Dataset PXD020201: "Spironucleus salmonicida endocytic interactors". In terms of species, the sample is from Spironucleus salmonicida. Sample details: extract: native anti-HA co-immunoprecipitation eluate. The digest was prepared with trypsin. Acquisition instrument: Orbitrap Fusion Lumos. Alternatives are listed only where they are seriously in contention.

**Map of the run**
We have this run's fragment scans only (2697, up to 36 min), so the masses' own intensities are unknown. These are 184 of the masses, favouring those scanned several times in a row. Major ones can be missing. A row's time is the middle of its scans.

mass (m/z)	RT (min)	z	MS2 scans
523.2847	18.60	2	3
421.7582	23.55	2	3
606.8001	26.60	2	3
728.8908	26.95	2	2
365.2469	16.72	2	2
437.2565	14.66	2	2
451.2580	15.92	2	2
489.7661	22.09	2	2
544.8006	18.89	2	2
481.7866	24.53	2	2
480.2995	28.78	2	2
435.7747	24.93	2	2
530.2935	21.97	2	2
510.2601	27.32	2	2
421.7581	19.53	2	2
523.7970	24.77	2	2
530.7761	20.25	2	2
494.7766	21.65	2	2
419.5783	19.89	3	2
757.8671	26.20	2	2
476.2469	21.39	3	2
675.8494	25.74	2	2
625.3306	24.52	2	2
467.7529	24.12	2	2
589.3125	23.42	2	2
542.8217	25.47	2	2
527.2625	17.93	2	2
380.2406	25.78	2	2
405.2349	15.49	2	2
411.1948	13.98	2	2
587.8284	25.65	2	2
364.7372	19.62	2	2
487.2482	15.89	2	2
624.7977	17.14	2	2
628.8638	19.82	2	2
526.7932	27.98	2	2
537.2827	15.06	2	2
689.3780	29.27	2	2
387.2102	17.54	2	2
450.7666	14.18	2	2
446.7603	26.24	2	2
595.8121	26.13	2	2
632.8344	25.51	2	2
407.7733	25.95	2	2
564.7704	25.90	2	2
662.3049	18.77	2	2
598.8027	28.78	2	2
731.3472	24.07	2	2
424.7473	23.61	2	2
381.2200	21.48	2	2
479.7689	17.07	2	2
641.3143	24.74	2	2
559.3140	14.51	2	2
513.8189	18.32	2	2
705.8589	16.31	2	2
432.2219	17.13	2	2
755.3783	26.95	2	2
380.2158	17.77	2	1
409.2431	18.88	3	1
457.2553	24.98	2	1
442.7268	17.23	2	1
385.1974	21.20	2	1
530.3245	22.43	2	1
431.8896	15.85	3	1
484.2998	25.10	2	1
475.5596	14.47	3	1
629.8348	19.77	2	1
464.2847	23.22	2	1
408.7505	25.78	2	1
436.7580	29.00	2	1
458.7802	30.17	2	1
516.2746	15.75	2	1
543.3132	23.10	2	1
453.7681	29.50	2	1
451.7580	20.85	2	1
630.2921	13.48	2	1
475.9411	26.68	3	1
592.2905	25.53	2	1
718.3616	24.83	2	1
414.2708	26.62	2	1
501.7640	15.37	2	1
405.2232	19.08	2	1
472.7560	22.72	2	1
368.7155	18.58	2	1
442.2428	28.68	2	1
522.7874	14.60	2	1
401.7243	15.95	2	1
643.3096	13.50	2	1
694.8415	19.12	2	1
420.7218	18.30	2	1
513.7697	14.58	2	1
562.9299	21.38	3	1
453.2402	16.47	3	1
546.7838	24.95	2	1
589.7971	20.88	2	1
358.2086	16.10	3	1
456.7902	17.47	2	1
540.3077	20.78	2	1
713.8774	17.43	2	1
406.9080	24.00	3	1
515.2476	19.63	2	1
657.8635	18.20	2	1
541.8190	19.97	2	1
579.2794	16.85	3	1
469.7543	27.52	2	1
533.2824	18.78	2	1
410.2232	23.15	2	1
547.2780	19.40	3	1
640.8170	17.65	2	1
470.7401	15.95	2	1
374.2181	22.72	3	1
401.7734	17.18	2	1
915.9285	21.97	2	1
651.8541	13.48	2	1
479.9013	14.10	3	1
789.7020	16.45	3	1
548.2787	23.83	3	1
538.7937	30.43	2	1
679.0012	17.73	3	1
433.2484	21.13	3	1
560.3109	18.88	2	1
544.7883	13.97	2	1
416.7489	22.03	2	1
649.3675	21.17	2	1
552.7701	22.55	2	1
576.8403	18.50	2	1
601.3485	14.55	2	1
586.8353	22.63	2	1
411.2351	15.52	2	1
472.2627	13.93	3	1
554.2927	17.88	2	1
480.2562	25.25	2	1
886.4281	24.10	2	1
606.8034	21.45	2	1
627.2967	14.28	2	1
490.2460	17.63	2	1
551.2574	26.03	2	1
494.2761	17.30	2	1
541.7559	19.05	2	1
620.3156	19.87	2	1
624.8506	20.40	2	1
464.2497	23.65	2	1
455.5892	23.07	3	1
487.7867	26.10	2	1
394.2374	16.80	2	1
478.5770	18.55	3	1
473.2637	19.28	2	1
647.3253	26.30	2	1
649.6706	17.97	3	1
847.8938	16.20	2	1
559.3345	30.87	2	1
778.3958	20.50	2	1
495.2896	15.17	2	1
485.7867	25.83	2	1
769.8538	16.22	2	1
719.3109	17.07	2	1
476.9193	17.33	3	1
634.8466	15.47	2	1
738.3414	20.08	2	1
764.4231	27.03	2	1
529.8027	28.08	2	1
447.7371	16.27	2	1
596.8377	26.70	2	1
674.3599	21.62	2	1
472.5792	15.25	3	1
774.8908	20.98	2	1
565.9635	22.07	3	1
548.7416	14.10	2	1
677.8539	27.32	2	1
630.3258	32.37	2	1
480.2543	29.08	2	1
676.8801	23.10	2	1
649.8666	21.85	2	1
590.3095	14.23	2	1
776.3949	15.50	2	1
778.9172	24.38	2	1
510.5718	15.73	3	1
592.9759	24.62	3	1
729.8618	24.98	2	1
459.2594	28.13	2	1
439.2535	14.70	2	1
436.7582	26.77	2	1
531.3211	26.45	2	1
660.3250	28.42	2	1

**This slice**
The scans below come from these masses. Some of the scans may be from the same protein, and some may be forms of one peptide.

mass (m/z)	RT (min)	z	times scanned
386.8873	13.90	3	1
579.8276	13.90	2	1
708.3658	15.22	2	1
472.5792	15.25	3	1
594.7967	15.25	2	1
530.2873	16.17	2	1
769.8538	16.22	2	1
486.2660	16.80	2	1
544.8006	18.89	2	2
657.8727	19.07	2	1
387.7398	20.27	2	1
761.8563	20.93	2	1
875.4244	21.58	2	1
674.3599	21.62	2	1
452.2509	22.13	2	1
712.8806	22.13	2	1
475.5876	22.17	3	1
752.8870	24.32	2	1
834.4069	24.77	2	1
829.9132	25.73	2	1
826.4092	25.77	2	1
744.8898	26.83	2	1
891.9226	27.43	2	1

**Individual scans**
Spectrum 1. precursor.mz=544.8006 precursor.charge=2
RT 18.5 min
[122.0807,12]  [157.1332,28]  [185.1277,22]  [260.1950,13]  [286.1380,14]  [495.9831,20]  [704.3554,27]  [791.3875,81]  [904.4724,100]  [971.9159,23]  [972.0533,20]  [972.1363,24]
Fragment matches:
- 704.3554: y6
- 791.3875: y7
- 904.4724: y8
- 185.1277: b2
- 157.1332: a2
ID: AILSNQTDVK (0.90)

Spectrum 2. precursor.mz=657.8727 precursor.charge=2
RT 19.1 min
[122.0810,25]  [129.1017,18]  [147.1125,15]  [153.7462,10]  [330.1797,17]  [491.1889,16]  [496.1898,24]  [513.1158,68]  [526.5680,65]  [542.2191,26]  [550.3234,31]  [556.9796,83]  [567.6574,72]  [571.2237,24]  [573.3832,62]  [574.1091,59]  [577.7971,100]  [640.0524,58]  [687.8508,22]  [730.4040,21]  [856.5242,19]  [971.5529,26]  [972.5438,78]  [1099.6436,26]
Fragment matches:
- 147.1125: y1
- 856.5242: y7
- 971.5529: y8
- 1099.6436: y9
- 550.3234: y9++
- 129.1017: y1-H2O
ID: SQKDINIQLQK (0.90)

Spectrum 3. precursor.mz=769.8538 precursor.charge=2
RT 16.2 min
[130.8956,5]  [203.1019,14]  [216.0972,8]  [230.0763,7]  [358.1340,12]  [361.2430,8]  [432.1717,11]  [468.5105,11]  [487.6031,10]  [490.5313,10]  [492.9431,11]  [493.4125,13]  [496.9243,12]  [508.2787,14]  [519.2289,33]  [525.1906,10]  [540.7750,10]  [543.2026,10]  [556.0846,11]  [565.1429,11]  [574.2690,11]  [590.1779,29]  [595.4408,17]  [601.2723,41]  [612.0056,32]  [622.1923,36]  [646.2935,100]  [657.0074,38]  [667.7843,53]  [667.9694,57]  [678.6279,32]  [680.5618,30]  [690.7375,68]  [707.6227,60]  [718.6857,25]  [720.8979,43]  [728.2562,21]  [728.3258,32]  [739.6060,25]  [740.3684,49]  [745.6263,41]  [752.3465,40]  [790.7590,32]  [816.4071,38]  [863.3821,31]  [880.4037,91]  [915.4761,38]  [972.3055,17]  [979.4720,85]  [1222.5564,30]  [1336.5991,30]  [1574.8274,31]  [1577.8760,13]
Fragment matches:
- 361.2430: y3
- 508.2787: y4
- 752.3465: y6
- 880.4037: y7
- 979.4720: y8
- 1222.5564: y10
- 1336.5991: y11
- 203.1019: b2
- 432.1717: b4
- 816.4071: y7-CH4SO
- 863.3821: y7-NH3
- 915.4761: y8-CH4SO
- 543.2026: b5-NH3
- 358.1340: int NDQ
ID: TTNDQVQDEM[+15.9949]TLK (0.99)

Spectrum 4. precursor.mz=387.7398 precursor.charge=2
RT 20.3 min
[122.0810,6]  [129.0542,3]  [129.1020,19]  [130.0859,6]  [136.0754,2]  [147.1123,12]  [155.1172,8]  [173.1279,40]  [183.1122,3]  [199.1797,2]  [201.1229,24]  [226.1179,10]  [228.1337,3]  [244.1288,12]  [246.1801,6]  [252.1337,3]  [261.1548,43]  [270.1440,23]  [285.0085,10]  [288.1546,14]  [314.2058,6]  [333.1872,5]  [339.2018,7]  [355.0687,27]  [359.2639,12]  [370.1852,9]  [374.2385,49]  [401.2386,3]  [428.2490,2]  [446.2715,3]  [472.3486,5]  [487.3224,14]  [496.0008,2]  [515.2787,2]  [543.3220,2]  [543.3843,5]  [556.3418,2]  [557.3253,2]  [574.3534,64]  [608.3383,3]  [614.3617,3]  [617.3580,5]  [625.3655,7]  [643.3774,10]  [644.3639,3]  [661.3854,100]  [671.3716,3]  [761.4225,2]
Fragment matches:
- 147.1123: y1
- 261.1548: y2
- 374.2385: y3
- 487.3224: y4
- 574.3534: y5
- 661.3854: y6
- 201.1229: b2
- 288.1546: b3
- 401.2386: b4
- 129.1020: y1-H2O
- 130.0859: y1-NH3
- 244.1288: y2-NH3
- 556.3418: y5-H2O
- 557.3253: y5-NH3
- 643.3774: y6-H2O
- 644.3639: y6-NH3
- 183.1122: b2-H2O
- 270.1440: b3-H2O
- 173.1279: a2
- 228.1337: int LN
- 314.2058: int SIL
- 428.2490: int SILN
ID: LSSILNK (0.99)

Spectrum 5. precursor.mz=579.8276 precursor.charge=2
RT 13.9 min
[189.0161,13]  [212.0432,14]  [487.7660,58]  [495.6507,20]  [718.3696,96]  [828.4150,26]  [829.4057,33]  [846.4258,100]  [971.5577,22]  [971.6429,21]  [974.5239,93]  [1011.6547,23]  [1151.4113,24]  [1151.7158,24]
Fragment matches:
- 718.3696: y6
- 846.4258: y7
- 974.5239: y8
- 487.7660: y8++
- 828.4150: y7-H2O
- 829.4057: y7-NH3
ID: ALKQNQDTLK (0.90)

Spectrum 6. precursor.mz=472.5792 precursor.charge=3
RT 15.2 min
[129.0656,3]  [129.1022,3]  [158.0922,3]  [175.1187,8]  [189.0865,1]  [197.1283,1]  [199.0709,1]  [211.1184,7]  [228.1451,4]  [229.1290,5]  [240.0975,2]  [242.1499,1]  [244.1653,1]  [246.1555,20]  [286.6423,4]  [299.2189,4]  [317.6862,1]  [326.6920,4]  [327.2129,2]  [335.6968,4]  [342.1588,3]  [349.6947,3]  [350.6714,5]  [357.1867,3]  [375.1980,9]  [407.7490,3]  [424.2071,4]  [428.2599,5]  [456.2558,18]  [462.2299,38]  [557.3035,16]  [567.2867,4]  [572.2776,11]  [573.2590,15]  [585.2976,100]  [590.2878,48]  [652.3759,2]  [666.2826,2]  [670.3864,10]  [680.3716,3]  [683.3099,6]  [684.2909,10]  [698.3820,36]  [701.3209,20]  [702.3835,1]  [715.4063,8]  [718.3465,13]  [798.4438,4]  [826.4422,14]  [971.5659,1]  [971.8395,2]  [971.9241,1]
Fragment matches:
- 175.1187: y1
- 246.1555: y2
- 375.1980: y3
- 462.2299: y4
- 590.2878: y5
- 718.3465: y6
- 228.1451: b2
- 327.2129: b3
- 456.2558: b4
- 585.2976: b5
- 698.3820: b6
- 349.6947: b6++
- 826.4422: b7
- 158.0922: y1-NH3
- 229.1290: y2-NH3
- 357.1867: y3-H2O
- 572.2776: y5-H2O
- 573.2590: y5-NH3
- 286.6423: y5-H2O++
- 701.3209: y6-NH3
- 350.6714: y6-H2O++
- 211.1184: b2-NH3
- 567.2867: b5-H2O
- 680.3716: b6-H2O
- 299.2189: a3
- 428.2599: a4
- 557.3035: a5
- 670.3864: a6
- 798.4438: a7
- 242.1499: int LQ
ID: ARVEELQQSEAR (0.99)

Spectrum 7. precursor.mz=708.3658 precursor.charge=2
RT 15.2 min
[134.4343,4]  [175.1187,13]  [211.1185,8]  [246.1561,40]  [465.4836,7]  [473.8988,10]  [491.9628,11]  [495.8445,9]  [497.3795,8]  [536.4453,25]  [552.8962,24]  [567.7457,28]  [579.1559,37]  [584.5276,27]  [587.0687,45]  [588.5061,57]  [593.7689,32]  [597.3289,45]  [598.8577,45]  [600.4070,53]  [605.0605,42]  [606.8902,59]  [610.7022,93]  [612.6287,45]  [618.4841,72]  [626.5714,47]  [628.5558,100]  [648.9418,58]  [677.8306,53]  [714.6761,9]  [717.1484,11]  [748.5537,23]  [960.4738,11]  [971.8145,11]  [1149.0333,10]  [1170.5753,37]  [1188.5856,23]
Fragment matches:
- 175.1187: y1
- 246.1561: y2
- 960.4738: y8
- 1188.5856: y10
- 1170.5753: b10
- 211.1185: b2-NH3
ID: ARVEELQQSEAR (0.90)

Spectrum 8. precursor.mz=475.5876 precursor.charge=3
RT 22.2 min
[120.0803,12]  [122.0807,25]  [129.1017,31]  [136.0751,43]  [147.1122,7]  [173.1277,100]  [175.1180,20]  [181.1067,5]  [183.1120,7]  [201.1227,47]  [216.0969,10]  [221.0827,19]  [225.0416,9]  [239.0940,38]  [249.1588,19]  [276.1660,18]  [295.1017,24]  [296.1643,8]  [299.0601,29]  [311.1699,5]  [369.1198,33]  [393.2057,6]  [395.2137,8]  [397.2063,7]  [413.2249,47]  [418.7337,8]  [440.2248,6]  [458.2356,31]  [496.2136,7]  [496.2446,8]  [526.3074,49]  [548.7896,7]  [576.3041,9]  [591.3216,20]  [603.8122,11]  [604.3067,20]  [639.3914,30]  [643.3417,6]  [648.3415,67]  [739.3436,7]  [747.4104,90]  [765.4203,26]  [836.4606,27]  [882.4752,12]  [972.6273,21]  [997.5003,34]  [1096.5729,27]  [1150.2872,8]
Fragment matches:
- 175.1180: y1
- 276.1660: y2
- 413.2249: y3
- 526.3074: y4
- 639.3914: y5
- 882.4752: y7
- 997.5003: y8
- 1096.5729: y9
- 548.7896: y9++
- 201.1227: b2
- 395.2137: y3-H2O
- 603.8122: y10-H2O++
- 604.3067: y10-NH3++
- 183.1120: b2-H2O
- 311.1699: b3-H2O
- 173.1277: a2
ID: LSQVDNELLHTR (0.99)

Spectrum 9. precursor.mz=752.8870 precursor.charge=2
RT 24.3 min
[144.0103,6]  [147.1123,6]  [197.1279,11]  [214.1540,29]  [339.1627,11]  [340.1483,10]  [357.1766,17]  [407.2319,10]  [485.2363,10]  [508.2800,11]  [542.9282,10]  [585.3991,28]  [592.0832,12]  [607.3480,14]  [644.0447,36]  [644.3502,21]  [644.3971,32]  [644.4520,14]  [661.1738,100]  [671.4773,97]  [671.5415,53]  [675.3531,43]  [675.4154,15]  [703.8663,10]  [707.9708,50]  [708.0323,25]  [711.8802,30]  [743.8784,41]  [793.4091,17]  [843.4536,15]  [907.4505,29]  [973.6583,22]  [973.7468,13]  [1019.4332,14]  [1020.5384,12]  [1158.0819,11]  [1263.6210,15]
Fragment matches:
- 147.1123: y1
- 407.2319: y3
- 508.2800: y4
- 607.3480: y5
- 793.4091: y7
- 907.4505: y8
- 1020.5384: y9
- 1263.6210: y11
- 357.1766: b3
- 485.2363: b4
- 843.4536: y8-CH4SO
- 339.1627: b3-H2O
- 340.1483: b3-NH3
- 214.1540: a2
- 743.8784: p-H2O++
ID: QLDQLNGEVTM[+15.9949]LK (0.99)

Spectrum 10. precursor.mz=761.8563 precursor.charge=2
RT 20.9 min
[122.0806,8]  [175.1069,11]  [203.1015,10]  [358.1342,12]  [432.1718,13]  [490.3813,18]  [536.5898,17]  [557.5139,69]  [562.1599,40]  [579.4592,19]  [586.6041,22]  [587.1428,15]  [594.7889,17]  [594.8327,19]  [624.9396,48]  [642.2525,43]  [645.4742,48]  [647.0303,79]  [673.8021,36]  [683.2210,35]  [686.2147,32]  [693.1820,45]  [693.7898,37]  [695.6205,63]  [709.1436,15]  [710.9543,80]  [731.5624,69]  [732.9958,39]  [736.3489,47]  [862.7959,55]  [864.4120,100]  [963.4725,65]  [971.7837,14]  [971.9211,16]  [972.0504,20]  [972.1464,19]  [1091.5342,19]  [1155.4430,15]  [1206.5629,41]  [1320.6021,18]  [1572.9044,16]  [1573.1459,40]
Against scan 3, this peptide measures about 15.99 Da lighter. Shared peaks include that scan's b2 and b4. Moved by the same mass: that scan's y6 to 736.3489, y7 to 864.4120, y8 to 963.4725, y10 to 1206.5629, y11 to 1320.6021.
Fragment matches:
- 736.3489: y6
- 864.4120: y7
- 963.4725: y8
- 1091.5342: y9
- 1206.5629: y10
- 1320.6021: y11
- 203.1015: b2
- 432.1718: b4
- 175.1069: a2
- 358.1342: int NDQ
ID: TTNDQVQDEMTLK (0.99)

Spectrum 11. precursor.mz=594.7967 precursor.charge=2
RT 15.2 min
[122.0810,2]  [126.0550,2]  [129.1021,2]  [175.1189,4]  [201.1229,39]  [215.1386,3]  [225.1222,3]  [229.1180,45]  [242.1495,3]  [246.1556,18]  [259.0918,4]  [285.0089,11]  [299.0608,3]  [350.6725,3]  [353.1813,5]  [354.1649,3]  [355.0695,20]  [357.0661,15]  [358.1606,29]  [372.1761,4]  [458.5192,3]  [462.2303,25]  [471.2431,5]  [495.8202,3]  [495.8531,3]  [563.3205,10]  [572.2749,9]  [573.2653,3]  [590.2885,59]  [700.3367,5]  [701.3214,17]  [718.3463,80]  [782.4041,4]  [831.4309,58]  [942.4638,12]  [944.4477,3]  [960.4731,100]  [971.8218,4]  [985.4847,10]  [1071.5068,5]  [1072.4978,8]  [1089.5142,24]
Relative to scan 6, the neutral mass is about 227.14 Da lighter. Shared peaks include that scan's y1, y2, y4, y5 and y6. Moved by the same mass: scan 6's b4 to 229.1180 (b2 here), b5 to 358.1606 (b3 here), b6 to 471.2431 (b4 here).
Fragment matches:
- 175.1189: y1
- 246.1556: y2
- 462.2303: y4
- 590.2885: y5
- 718.3463: y6
- 831.4309: y7
- 960.4731: y8
- 1089.5142: y9
- 229.1180: b2
- 358.1606: b3
- 471.2431: b4
- 572.2749: y5-H2O
- 573.2653: y5-NH3
- 700.3367: y6-H2O
- 701.3214: y6-NH3
- 350.6725: y6-H2O++
- 942.4638: y8-H2O
- 1071.5068: y9-H2O
- 1072.4978: y9-NH3
- 201.1229: a2
- 242.1495: int LQ
- 259.0918: int EE
- 354.1649: int EEL-H2O
- 372.1761: int EEL
ID: VEELQQSEAR (0.99)

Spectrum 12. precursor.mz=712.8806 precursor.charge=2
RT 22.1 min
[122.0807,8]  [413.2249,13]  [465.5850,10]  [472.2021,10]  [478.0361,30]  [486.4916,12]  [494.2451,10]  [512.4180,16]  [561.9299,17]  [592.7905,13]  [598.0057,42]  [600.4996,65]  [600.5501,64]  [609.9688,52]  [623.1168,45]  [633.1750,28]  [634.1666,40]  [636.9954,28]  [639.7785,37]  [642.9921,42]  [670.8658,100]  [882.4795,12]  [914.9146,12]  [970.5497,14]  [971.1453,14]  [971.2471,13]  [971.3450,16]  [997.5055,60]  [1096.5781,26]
Same neutral mass as scan 8, in a different charge state and at about the same time. The peaks in common include scan 8's y3, y7, y8 and y9.
Fragment matches:
- 413.2249: y3
- 882.4795: y7
- 997.5055: y8
- 1096.5781: y9
ID: LSQVDNELLHTR (0.90)

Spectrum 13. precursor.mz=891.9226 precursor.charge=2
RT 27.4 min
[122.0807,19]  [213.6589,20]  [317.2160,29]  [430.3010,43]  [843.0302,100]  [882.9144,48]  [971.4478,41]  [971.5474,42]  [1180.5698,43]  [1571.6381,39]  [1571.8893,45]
Fragment matches:
- 317.2160: y3
- 430.3010: y4
- 1180.5698: y10
- 882.9144: p-H2O++
ID: QTSTGQDDDYEILLGK (0.60)

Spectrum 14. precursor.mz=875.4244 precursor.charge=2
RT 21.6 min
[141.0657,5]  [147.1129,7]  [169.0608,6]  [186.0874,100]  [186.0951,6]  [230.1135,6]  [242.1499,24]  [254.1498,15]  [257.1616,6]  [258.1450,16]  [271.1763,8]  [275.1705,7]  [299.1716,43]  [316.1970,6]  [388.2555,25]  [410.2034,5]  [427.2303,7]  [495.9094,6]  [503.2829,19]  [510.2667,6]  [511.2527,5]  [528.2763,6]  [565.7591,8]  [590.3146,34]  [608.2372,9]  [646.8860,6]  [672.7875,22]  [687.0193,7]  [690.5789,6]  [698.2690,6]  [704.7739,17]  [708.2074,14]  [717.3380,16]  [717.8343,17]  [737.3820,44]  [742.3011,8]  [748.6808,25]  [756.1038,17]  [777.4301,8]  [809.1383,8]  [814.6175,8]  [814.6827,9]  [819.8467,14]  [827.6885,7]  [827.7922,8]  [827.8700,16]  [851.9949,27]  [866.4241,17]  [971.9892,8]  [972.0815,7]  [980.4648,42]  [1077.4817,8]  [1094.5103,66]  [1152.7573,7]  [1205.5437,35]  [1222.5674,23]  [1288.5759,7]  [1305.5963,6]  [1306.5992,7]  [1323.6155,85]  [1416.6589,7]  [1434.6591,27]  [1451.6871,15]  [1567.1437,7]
Fragment matches:
- 147.1129: y1
- 275.1705: y2
- 388.2555: y3
- 503.2829: y4
- 590.3146: y5
- 737.3820: y6
- 866.4241: y7
- 980.4648: y8
- 1094.5103: y9
- 1222.5674: y10
- 1323.6155: y11
- 1451.6871: y12
- 186.0874: b2
- 299.1716: b3
- 427.2303: b4
- 528.2763: b5
- 257.1616: y2-H2O
- 258.1450: y2-NH3
- 1077.4817: y9-NH3
- 1205.5437: y10-NH3
- 1305.5963: y11-H2O
- 1306.5992: y11-NH3
- 1434.6591: y12-NH3
- 717.3380: y12-H2O++
- 717.8343: y12-NH3++
- 169.0608: b2-NH3
- 410.2034: b4-NH3
- 510.2667: b5-H2O
- 511.2527: b5-NH3
- 271.1763: a3
- 230.1135: int QT
- 242.1499: int IQ
ID: ANIQTQNNEFSDLQK (0.99)

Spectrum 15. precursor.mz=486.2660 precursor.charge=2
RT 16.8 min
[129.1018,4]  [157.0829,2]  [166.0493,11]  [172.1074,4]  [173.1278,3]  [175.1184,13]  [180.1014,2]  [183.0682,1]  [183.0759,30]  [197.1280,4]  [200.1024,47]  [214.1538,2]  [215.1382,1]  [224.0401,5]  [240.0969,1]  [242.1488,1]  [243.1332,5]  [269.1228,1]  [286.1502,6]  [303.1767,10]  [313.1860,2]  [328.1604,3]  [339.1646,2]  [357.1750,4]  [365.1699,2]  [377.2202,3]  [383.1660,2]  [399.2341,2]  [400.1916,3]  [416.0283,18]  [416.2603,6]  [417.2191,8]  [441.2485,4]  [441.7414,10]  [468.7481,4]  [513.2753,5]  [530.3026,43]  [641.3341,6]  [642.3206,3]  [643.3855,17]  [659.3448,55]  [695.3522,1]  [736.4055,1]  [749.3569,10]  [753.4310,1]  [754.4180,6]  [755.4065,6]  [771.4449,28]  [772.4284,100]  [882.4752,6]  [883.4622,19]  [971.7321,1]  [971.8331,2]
Fragment matches:
- 175.1184: y1
- 303.1767: y2
- 416.2603: y3
- 530.3026: y4
- 659.3448: y5
- 772.4284: y6
- 200.1024: b2
- 313.1860: b3
- 286.1502: y2-NH3
- 399.2341: y3-NH3
- 513.2753: y4-NH3
- 641.3341: y5-H2O
- 642.3206: y5-NH3
- 754.4180: y6-H2O
- 755.4065: y6-NH3
- 882.4752: y7-H2O
- 883.4622: y7-NH3
- 441.7414: y7-H2O++
- 183.0759: b2-NH3
- 172.1074: a2
- 214.1538: int QI-CO
- 215.1382: int IE-CO
- 242.1488: int QI
- 243.1332: int IE
- 339.1646: int IEN-H2O
- 357.1750: int IEN
ID: AQIENLQR (0.99)

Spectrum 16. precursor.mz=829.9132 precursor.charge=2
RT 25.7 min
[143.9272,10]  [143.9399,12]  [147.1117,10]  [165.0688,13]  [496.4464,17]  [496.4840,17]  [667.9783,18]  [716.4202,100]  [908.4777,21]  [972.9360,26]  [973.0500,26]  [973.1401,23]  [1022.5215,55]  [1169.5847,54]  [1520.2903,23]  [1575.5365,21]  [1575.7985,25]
Fragment matches:
- 147.1117: y1
- 908.4777: y8
- 1022.5215: y9
- 1169.5847: y10
ID: LTM[+15.9949]QFNNTSQALFK (0.90)

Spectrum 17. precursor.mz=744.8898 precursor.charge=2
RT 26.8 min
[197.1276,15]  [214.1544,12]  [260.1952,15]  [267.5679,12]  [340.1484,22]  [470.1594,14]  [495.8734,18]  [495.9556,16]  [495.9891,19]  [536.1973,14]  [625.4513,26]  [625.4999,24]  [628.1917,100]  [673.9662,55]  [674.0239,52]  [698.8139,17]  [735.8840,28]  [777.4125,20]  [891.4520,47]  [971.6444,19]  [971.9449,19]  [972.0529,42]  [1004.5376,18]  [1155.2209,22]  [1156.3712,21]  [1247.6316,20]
Compared with scan 9, the neutral mass is about 15.99 Da lighter. Moved by the same mass: that scan's y7 to 777.4125, y8 to 891.4520, y9 to 1004.5376, y11 to 1247.6316.
Fragment matches:
- 260.1952: y2
- 777.4125: y7
- 891.4520: y8
- 1004.5376: y9
- 1247.6316: y11
- 340.1484: b3-NH3
- 214.1544: a2
- 735.8840: p-H2O++
ID: QLDQLNGEVTMLK (0.90)

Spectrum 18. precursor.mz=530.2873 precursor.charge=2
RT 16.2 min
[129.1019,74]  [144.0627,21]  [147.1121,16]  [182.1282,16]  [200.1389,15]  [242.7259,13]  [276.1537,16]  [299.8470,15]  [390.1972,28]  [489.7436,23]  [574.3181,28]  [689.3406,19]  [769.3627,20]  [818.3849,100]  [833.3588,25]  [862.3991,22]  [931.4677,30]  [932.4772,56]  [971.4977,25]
Fragment matches:
- 147.1121: y1
- 276.1537: y2
- 390.1972: y3
- 574.3181: y5
- 689.3406: y6
- 818.3849: y7
- 931.4677: y8
- 129.1019: y1-H2O
ID: KLEDAINEK (0.99)

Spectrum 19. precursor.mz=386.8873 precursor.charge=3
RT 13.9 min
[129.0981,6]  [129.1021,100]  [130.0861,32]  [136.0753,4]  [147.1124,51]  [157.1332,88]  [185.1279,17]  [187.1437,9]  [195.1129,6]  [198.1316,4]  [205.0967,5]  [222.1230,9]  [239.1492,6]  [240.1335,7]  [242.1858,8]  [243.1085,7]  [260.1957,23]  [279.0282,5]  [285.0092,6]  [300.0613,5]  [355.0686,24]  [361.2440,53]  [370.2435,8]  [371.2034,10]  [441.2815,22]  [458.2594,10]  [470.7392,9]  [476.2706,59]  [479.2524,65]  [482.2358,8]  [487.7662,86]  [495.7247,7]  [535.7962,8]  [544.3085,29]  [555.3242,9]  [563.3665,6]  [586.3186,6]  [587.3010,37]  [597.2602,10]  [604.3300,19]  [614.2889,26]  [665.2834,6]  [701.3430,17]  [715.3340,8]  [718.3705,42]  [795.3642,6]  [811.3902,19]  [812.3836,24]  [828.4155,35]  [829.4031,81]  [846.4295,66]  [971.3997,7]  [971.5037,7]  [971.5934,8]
Same neutral mass as scan 5, in a different charge state and at about the same time. Recurring here: scan 5's y6, y7 and y8++.
Fragment matches:
- 147.1124: y1
- 260.1957: y2
- 361.2440: y3
- 476.2706: y4
- 604.3300: y5
- 718.3705: y6
- 846.4295: y7
- 487.7662: y8++
- 544.3085: y9++
- 185.1279: b2
- 441.2815: b4
- 555.3242: b5
- 129.1021: y1-H2O
- 130.0861: y1-NH3
- 242.1858: y2-H2O
- 458.2594: y4-H2O
- 586.3186: y5-H2O
- 587.3010: y5-NH3
- 701.3430: y6-NH3
- 828.4155: y7-H2O
- 829.4031: y7-NH3
- 479.2524: y8-NH3++
- 535.7962: y9-NH3++
- 157.1332: a2
- 243.1085: int QN
- 370.2435: int LKQ
- 371.2034: int KQN
ID: ALKQNQDTLK (0.99)

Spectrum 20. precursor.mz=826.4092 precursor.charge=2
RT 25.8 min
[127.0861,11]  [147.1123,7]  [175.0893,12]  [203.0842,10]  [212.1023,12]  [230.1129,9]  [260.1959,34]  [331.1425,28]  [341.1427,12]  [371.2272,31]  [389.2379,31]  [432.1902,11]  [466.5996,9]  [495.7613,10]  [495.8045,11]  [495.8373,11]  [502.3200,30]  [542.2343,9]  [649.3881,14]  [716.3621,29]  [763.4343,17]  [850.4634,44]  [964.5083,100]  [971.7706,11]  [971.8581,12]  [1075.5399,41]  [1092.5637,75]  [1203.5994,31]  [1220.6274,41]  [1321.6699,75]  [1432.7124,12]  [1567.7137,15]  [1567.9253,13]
Fragment matches:
- 147.1123: y1
- 260.1959: y2
- 389.2379: y3
- 502.3200: y4
- 649.3881: y5
- 763.4343: y6
- 850.4634: y7
- 964.5083: y8
- 1092.5637: y9
- 1220.6274: y10
- 1321.6699: y11
- 203.0842: b2
- 331.1425: b3
- 432.1902: b4
- 371.2272: y3-H2O
- 1075.5399: y9-NH3
- 1203.5994: y10-NH3
- 1432.7124: y12-NH3
- 716.3621: y12-H2O++
- 542.2343: b5-H2O
- 175.0893: a2
- 212.1023: int QT-H2O
- 230.1129: int QT
ID: AMQTQQNSNFLEIK (0.99)

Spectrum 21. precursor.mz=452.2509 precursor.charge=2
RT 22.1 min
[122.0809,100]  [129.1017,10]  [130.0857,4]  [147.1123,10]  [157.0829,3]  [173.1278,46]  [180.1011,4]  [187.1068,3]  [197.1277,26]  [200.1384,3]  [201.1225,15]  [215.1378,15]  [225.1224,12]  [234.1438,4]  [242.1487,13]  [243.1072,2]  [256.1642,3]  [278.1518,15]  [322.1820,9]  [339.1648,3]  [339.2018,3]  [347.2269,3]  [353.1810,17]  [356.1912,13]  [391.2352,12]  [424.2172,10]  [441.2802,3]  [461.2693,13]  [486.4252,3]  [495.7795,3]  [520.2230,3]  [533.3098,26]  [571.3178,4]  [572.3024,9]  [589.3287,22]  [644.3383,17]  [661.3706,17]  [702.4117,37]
Fragment matches:
- 147.1123: y1
- 278.1518: y2
- 391.2352: y3
- 533.3098: y5
- 661.3706: y6
- 129.1017: y1-H2O
- 130.0857: y1-NH3
- 644.3383: y6-NH3
- 225.1224: b2-H2O
- 353.1810: b3-H2O
- 424.2172: b4-H2O
- 215.1378: a2
- 256.1642: int AAL
ID: ELQAALMK (0.95)

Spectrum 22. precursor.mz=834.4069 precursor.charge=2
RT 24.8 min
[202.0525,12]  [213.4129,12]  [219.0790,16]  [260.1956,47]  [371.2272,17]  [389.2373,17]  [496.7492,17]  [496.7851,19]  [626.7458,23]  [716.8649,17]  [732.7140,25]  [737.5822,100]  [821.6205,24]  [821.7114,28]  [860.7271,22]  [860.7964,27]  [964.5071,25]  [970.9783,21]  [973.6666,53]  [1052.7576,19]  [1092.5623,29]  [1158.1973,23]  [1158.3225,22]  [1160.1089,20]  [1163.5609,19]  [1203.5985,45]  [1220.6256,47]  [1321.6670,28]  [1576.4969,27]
Relative to scan 20, the neutral mass is about 16.00 Da heavier. Shared peaks include scan 20's y2, y3, y8, y9, y10 and y11. Moved by the same mass: that scan's b2 to 219.0790.
Fragment matches:
- 260.1956: y2
- 389.2373: y3
- 964.5071: y8
- 1092.5623: y9
- 1220.6256: y10
- 1321.6670: y11
- 219.0790: b2
- 371.2272: y3-H2O
- 1203.5985: y10-NH3
ID: AM[+15.9949]QTQQNSNFLEIK (0.99)

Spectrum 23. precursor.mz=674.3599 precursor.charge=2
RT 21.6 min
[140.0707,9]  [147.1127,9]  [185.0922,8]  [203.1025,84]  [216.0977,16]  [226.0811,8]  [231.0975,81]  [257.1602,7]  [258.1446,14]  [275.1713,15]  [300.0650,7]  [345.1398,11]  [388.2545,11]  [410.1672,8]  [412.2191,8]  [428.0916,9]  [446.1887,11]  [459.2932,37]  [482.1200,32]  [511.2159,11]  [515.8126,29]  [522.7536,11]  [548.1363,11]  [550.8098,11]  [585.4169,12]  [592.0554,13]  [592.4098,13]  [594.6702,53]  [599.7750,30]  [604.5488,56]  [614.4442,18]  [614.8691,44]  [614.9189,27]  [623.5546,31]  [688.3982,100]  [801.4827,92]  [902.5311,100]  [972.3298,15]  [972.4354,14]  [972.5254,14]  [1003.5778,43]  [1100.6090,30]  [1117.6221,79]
Fragment matches:
- 147.1127: y1
- 275.1713: y2
- 388.2545: y3
- 459.2932: y4
- 688.3982: y6
- 801.4827: y7
- 902.5311: y8
- 1003.5778: y9
- 1117.6221: y10
- 231.0975: b2
- 345.1398: b3
- 446.1887: b4
- 257.1602: y2-H2O
- 258.1446: y2-NH3
- 203.1025: a2
- 216.0977: int NT
ID: TENTTLTQALQK (0.99)

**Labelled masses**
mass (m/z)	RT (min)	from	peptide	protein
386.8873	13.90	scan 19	ALKQNQDTLK	Uncharacterized protein (V6LG31)
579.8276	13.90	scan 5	ALKQNQDTLK	Uncharacterized protein (V6LG31)
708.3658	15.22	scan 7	ARVEELQQSEAR	Uncharacterized protein (V6LG31)
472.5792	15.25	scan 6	ARVEELQQSEAR	Uncharacterized protein (V6LG31)
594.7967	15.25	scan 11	VEELQQSEAR	Uncharacterized protein (V6LG31)
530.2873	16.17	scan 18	KLEDAINEK	Uncharacterized protein (V6LG31)
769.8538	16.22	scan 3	TTNDQVQDEM[+15.9949]TLK	Uncharacterized protein (V6LG31)
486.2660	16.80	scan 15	AQIENLQR	Uncharacterized protein (V6LG31)
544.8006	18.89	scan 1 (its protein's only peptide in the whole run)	AILSNQTDVK	Long chain fatty acid CoA ligase (V6LQK5) (rests on one peptide)
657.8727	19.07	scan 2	SQKDINIQLQK	Uncharacterized protein (V6LG31)
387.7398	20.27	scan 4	LSSILNK	Uncharacterized protein (V6LG31)
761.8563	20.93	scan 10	TTNDQVQDEMTLK	Uncharacterized protein (V6LG31)
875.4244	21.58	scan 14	ANIQTQNNEFSDLQK	Uncharacterized protein (V6LG31)
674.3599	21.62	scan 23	TENTTLTQALQK	Uncharacterized protein (V6LG31)
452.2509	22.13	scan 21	ELQAALMK	Uncharacterized protein (V6LG31)
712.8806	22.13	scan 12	LSQVDNELLHTR	Uncharacterized protein (V6LG31)
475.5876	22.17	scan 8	LSQVDNELLHTR	Uncharacterized protein (V6LG31)
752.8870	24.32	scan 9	QLDQLNGEVTM[+15.9949]LK	Uncharacterized protein (V6LG31)
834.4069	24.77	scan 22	AM[+15.9949]QTQQNSNFLEIK	Uncharacterized protein (V6LG31)
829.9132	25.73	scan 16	LTM[+15.9949]QFNNTSQALFK	Uncharacterized protein (V6LG31)
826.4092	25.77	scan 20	AMQTQQNSNFLEIK	Uncharacterized protein (V6LG31)
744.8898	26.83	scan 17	QLDQLNGEVTMLK	Uncharacterized protein (V6LG31)
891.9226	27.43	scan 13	QTSTGQDDDYEILLGK (uncertain)	Uncharacterized protein (V6LG31), if the peptide is right

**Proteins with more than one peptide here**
- Scans 2, 3, 4, 5, 6, 7, 8, 9, 10, 11, 12, 14, 15, 16, 17, 18, 19, 20, 21, 22 and 23: 15 peptides of Uncharacterized protein (SS50377_16838, V6LG31). These scans cover residues 41-48, 110-123, 233-256, 291-303, 383-393, 432-479, 707-713, 766-778, 999-1006 and 1083-1094 of its 1108 residues. Scan 13 may belong here too.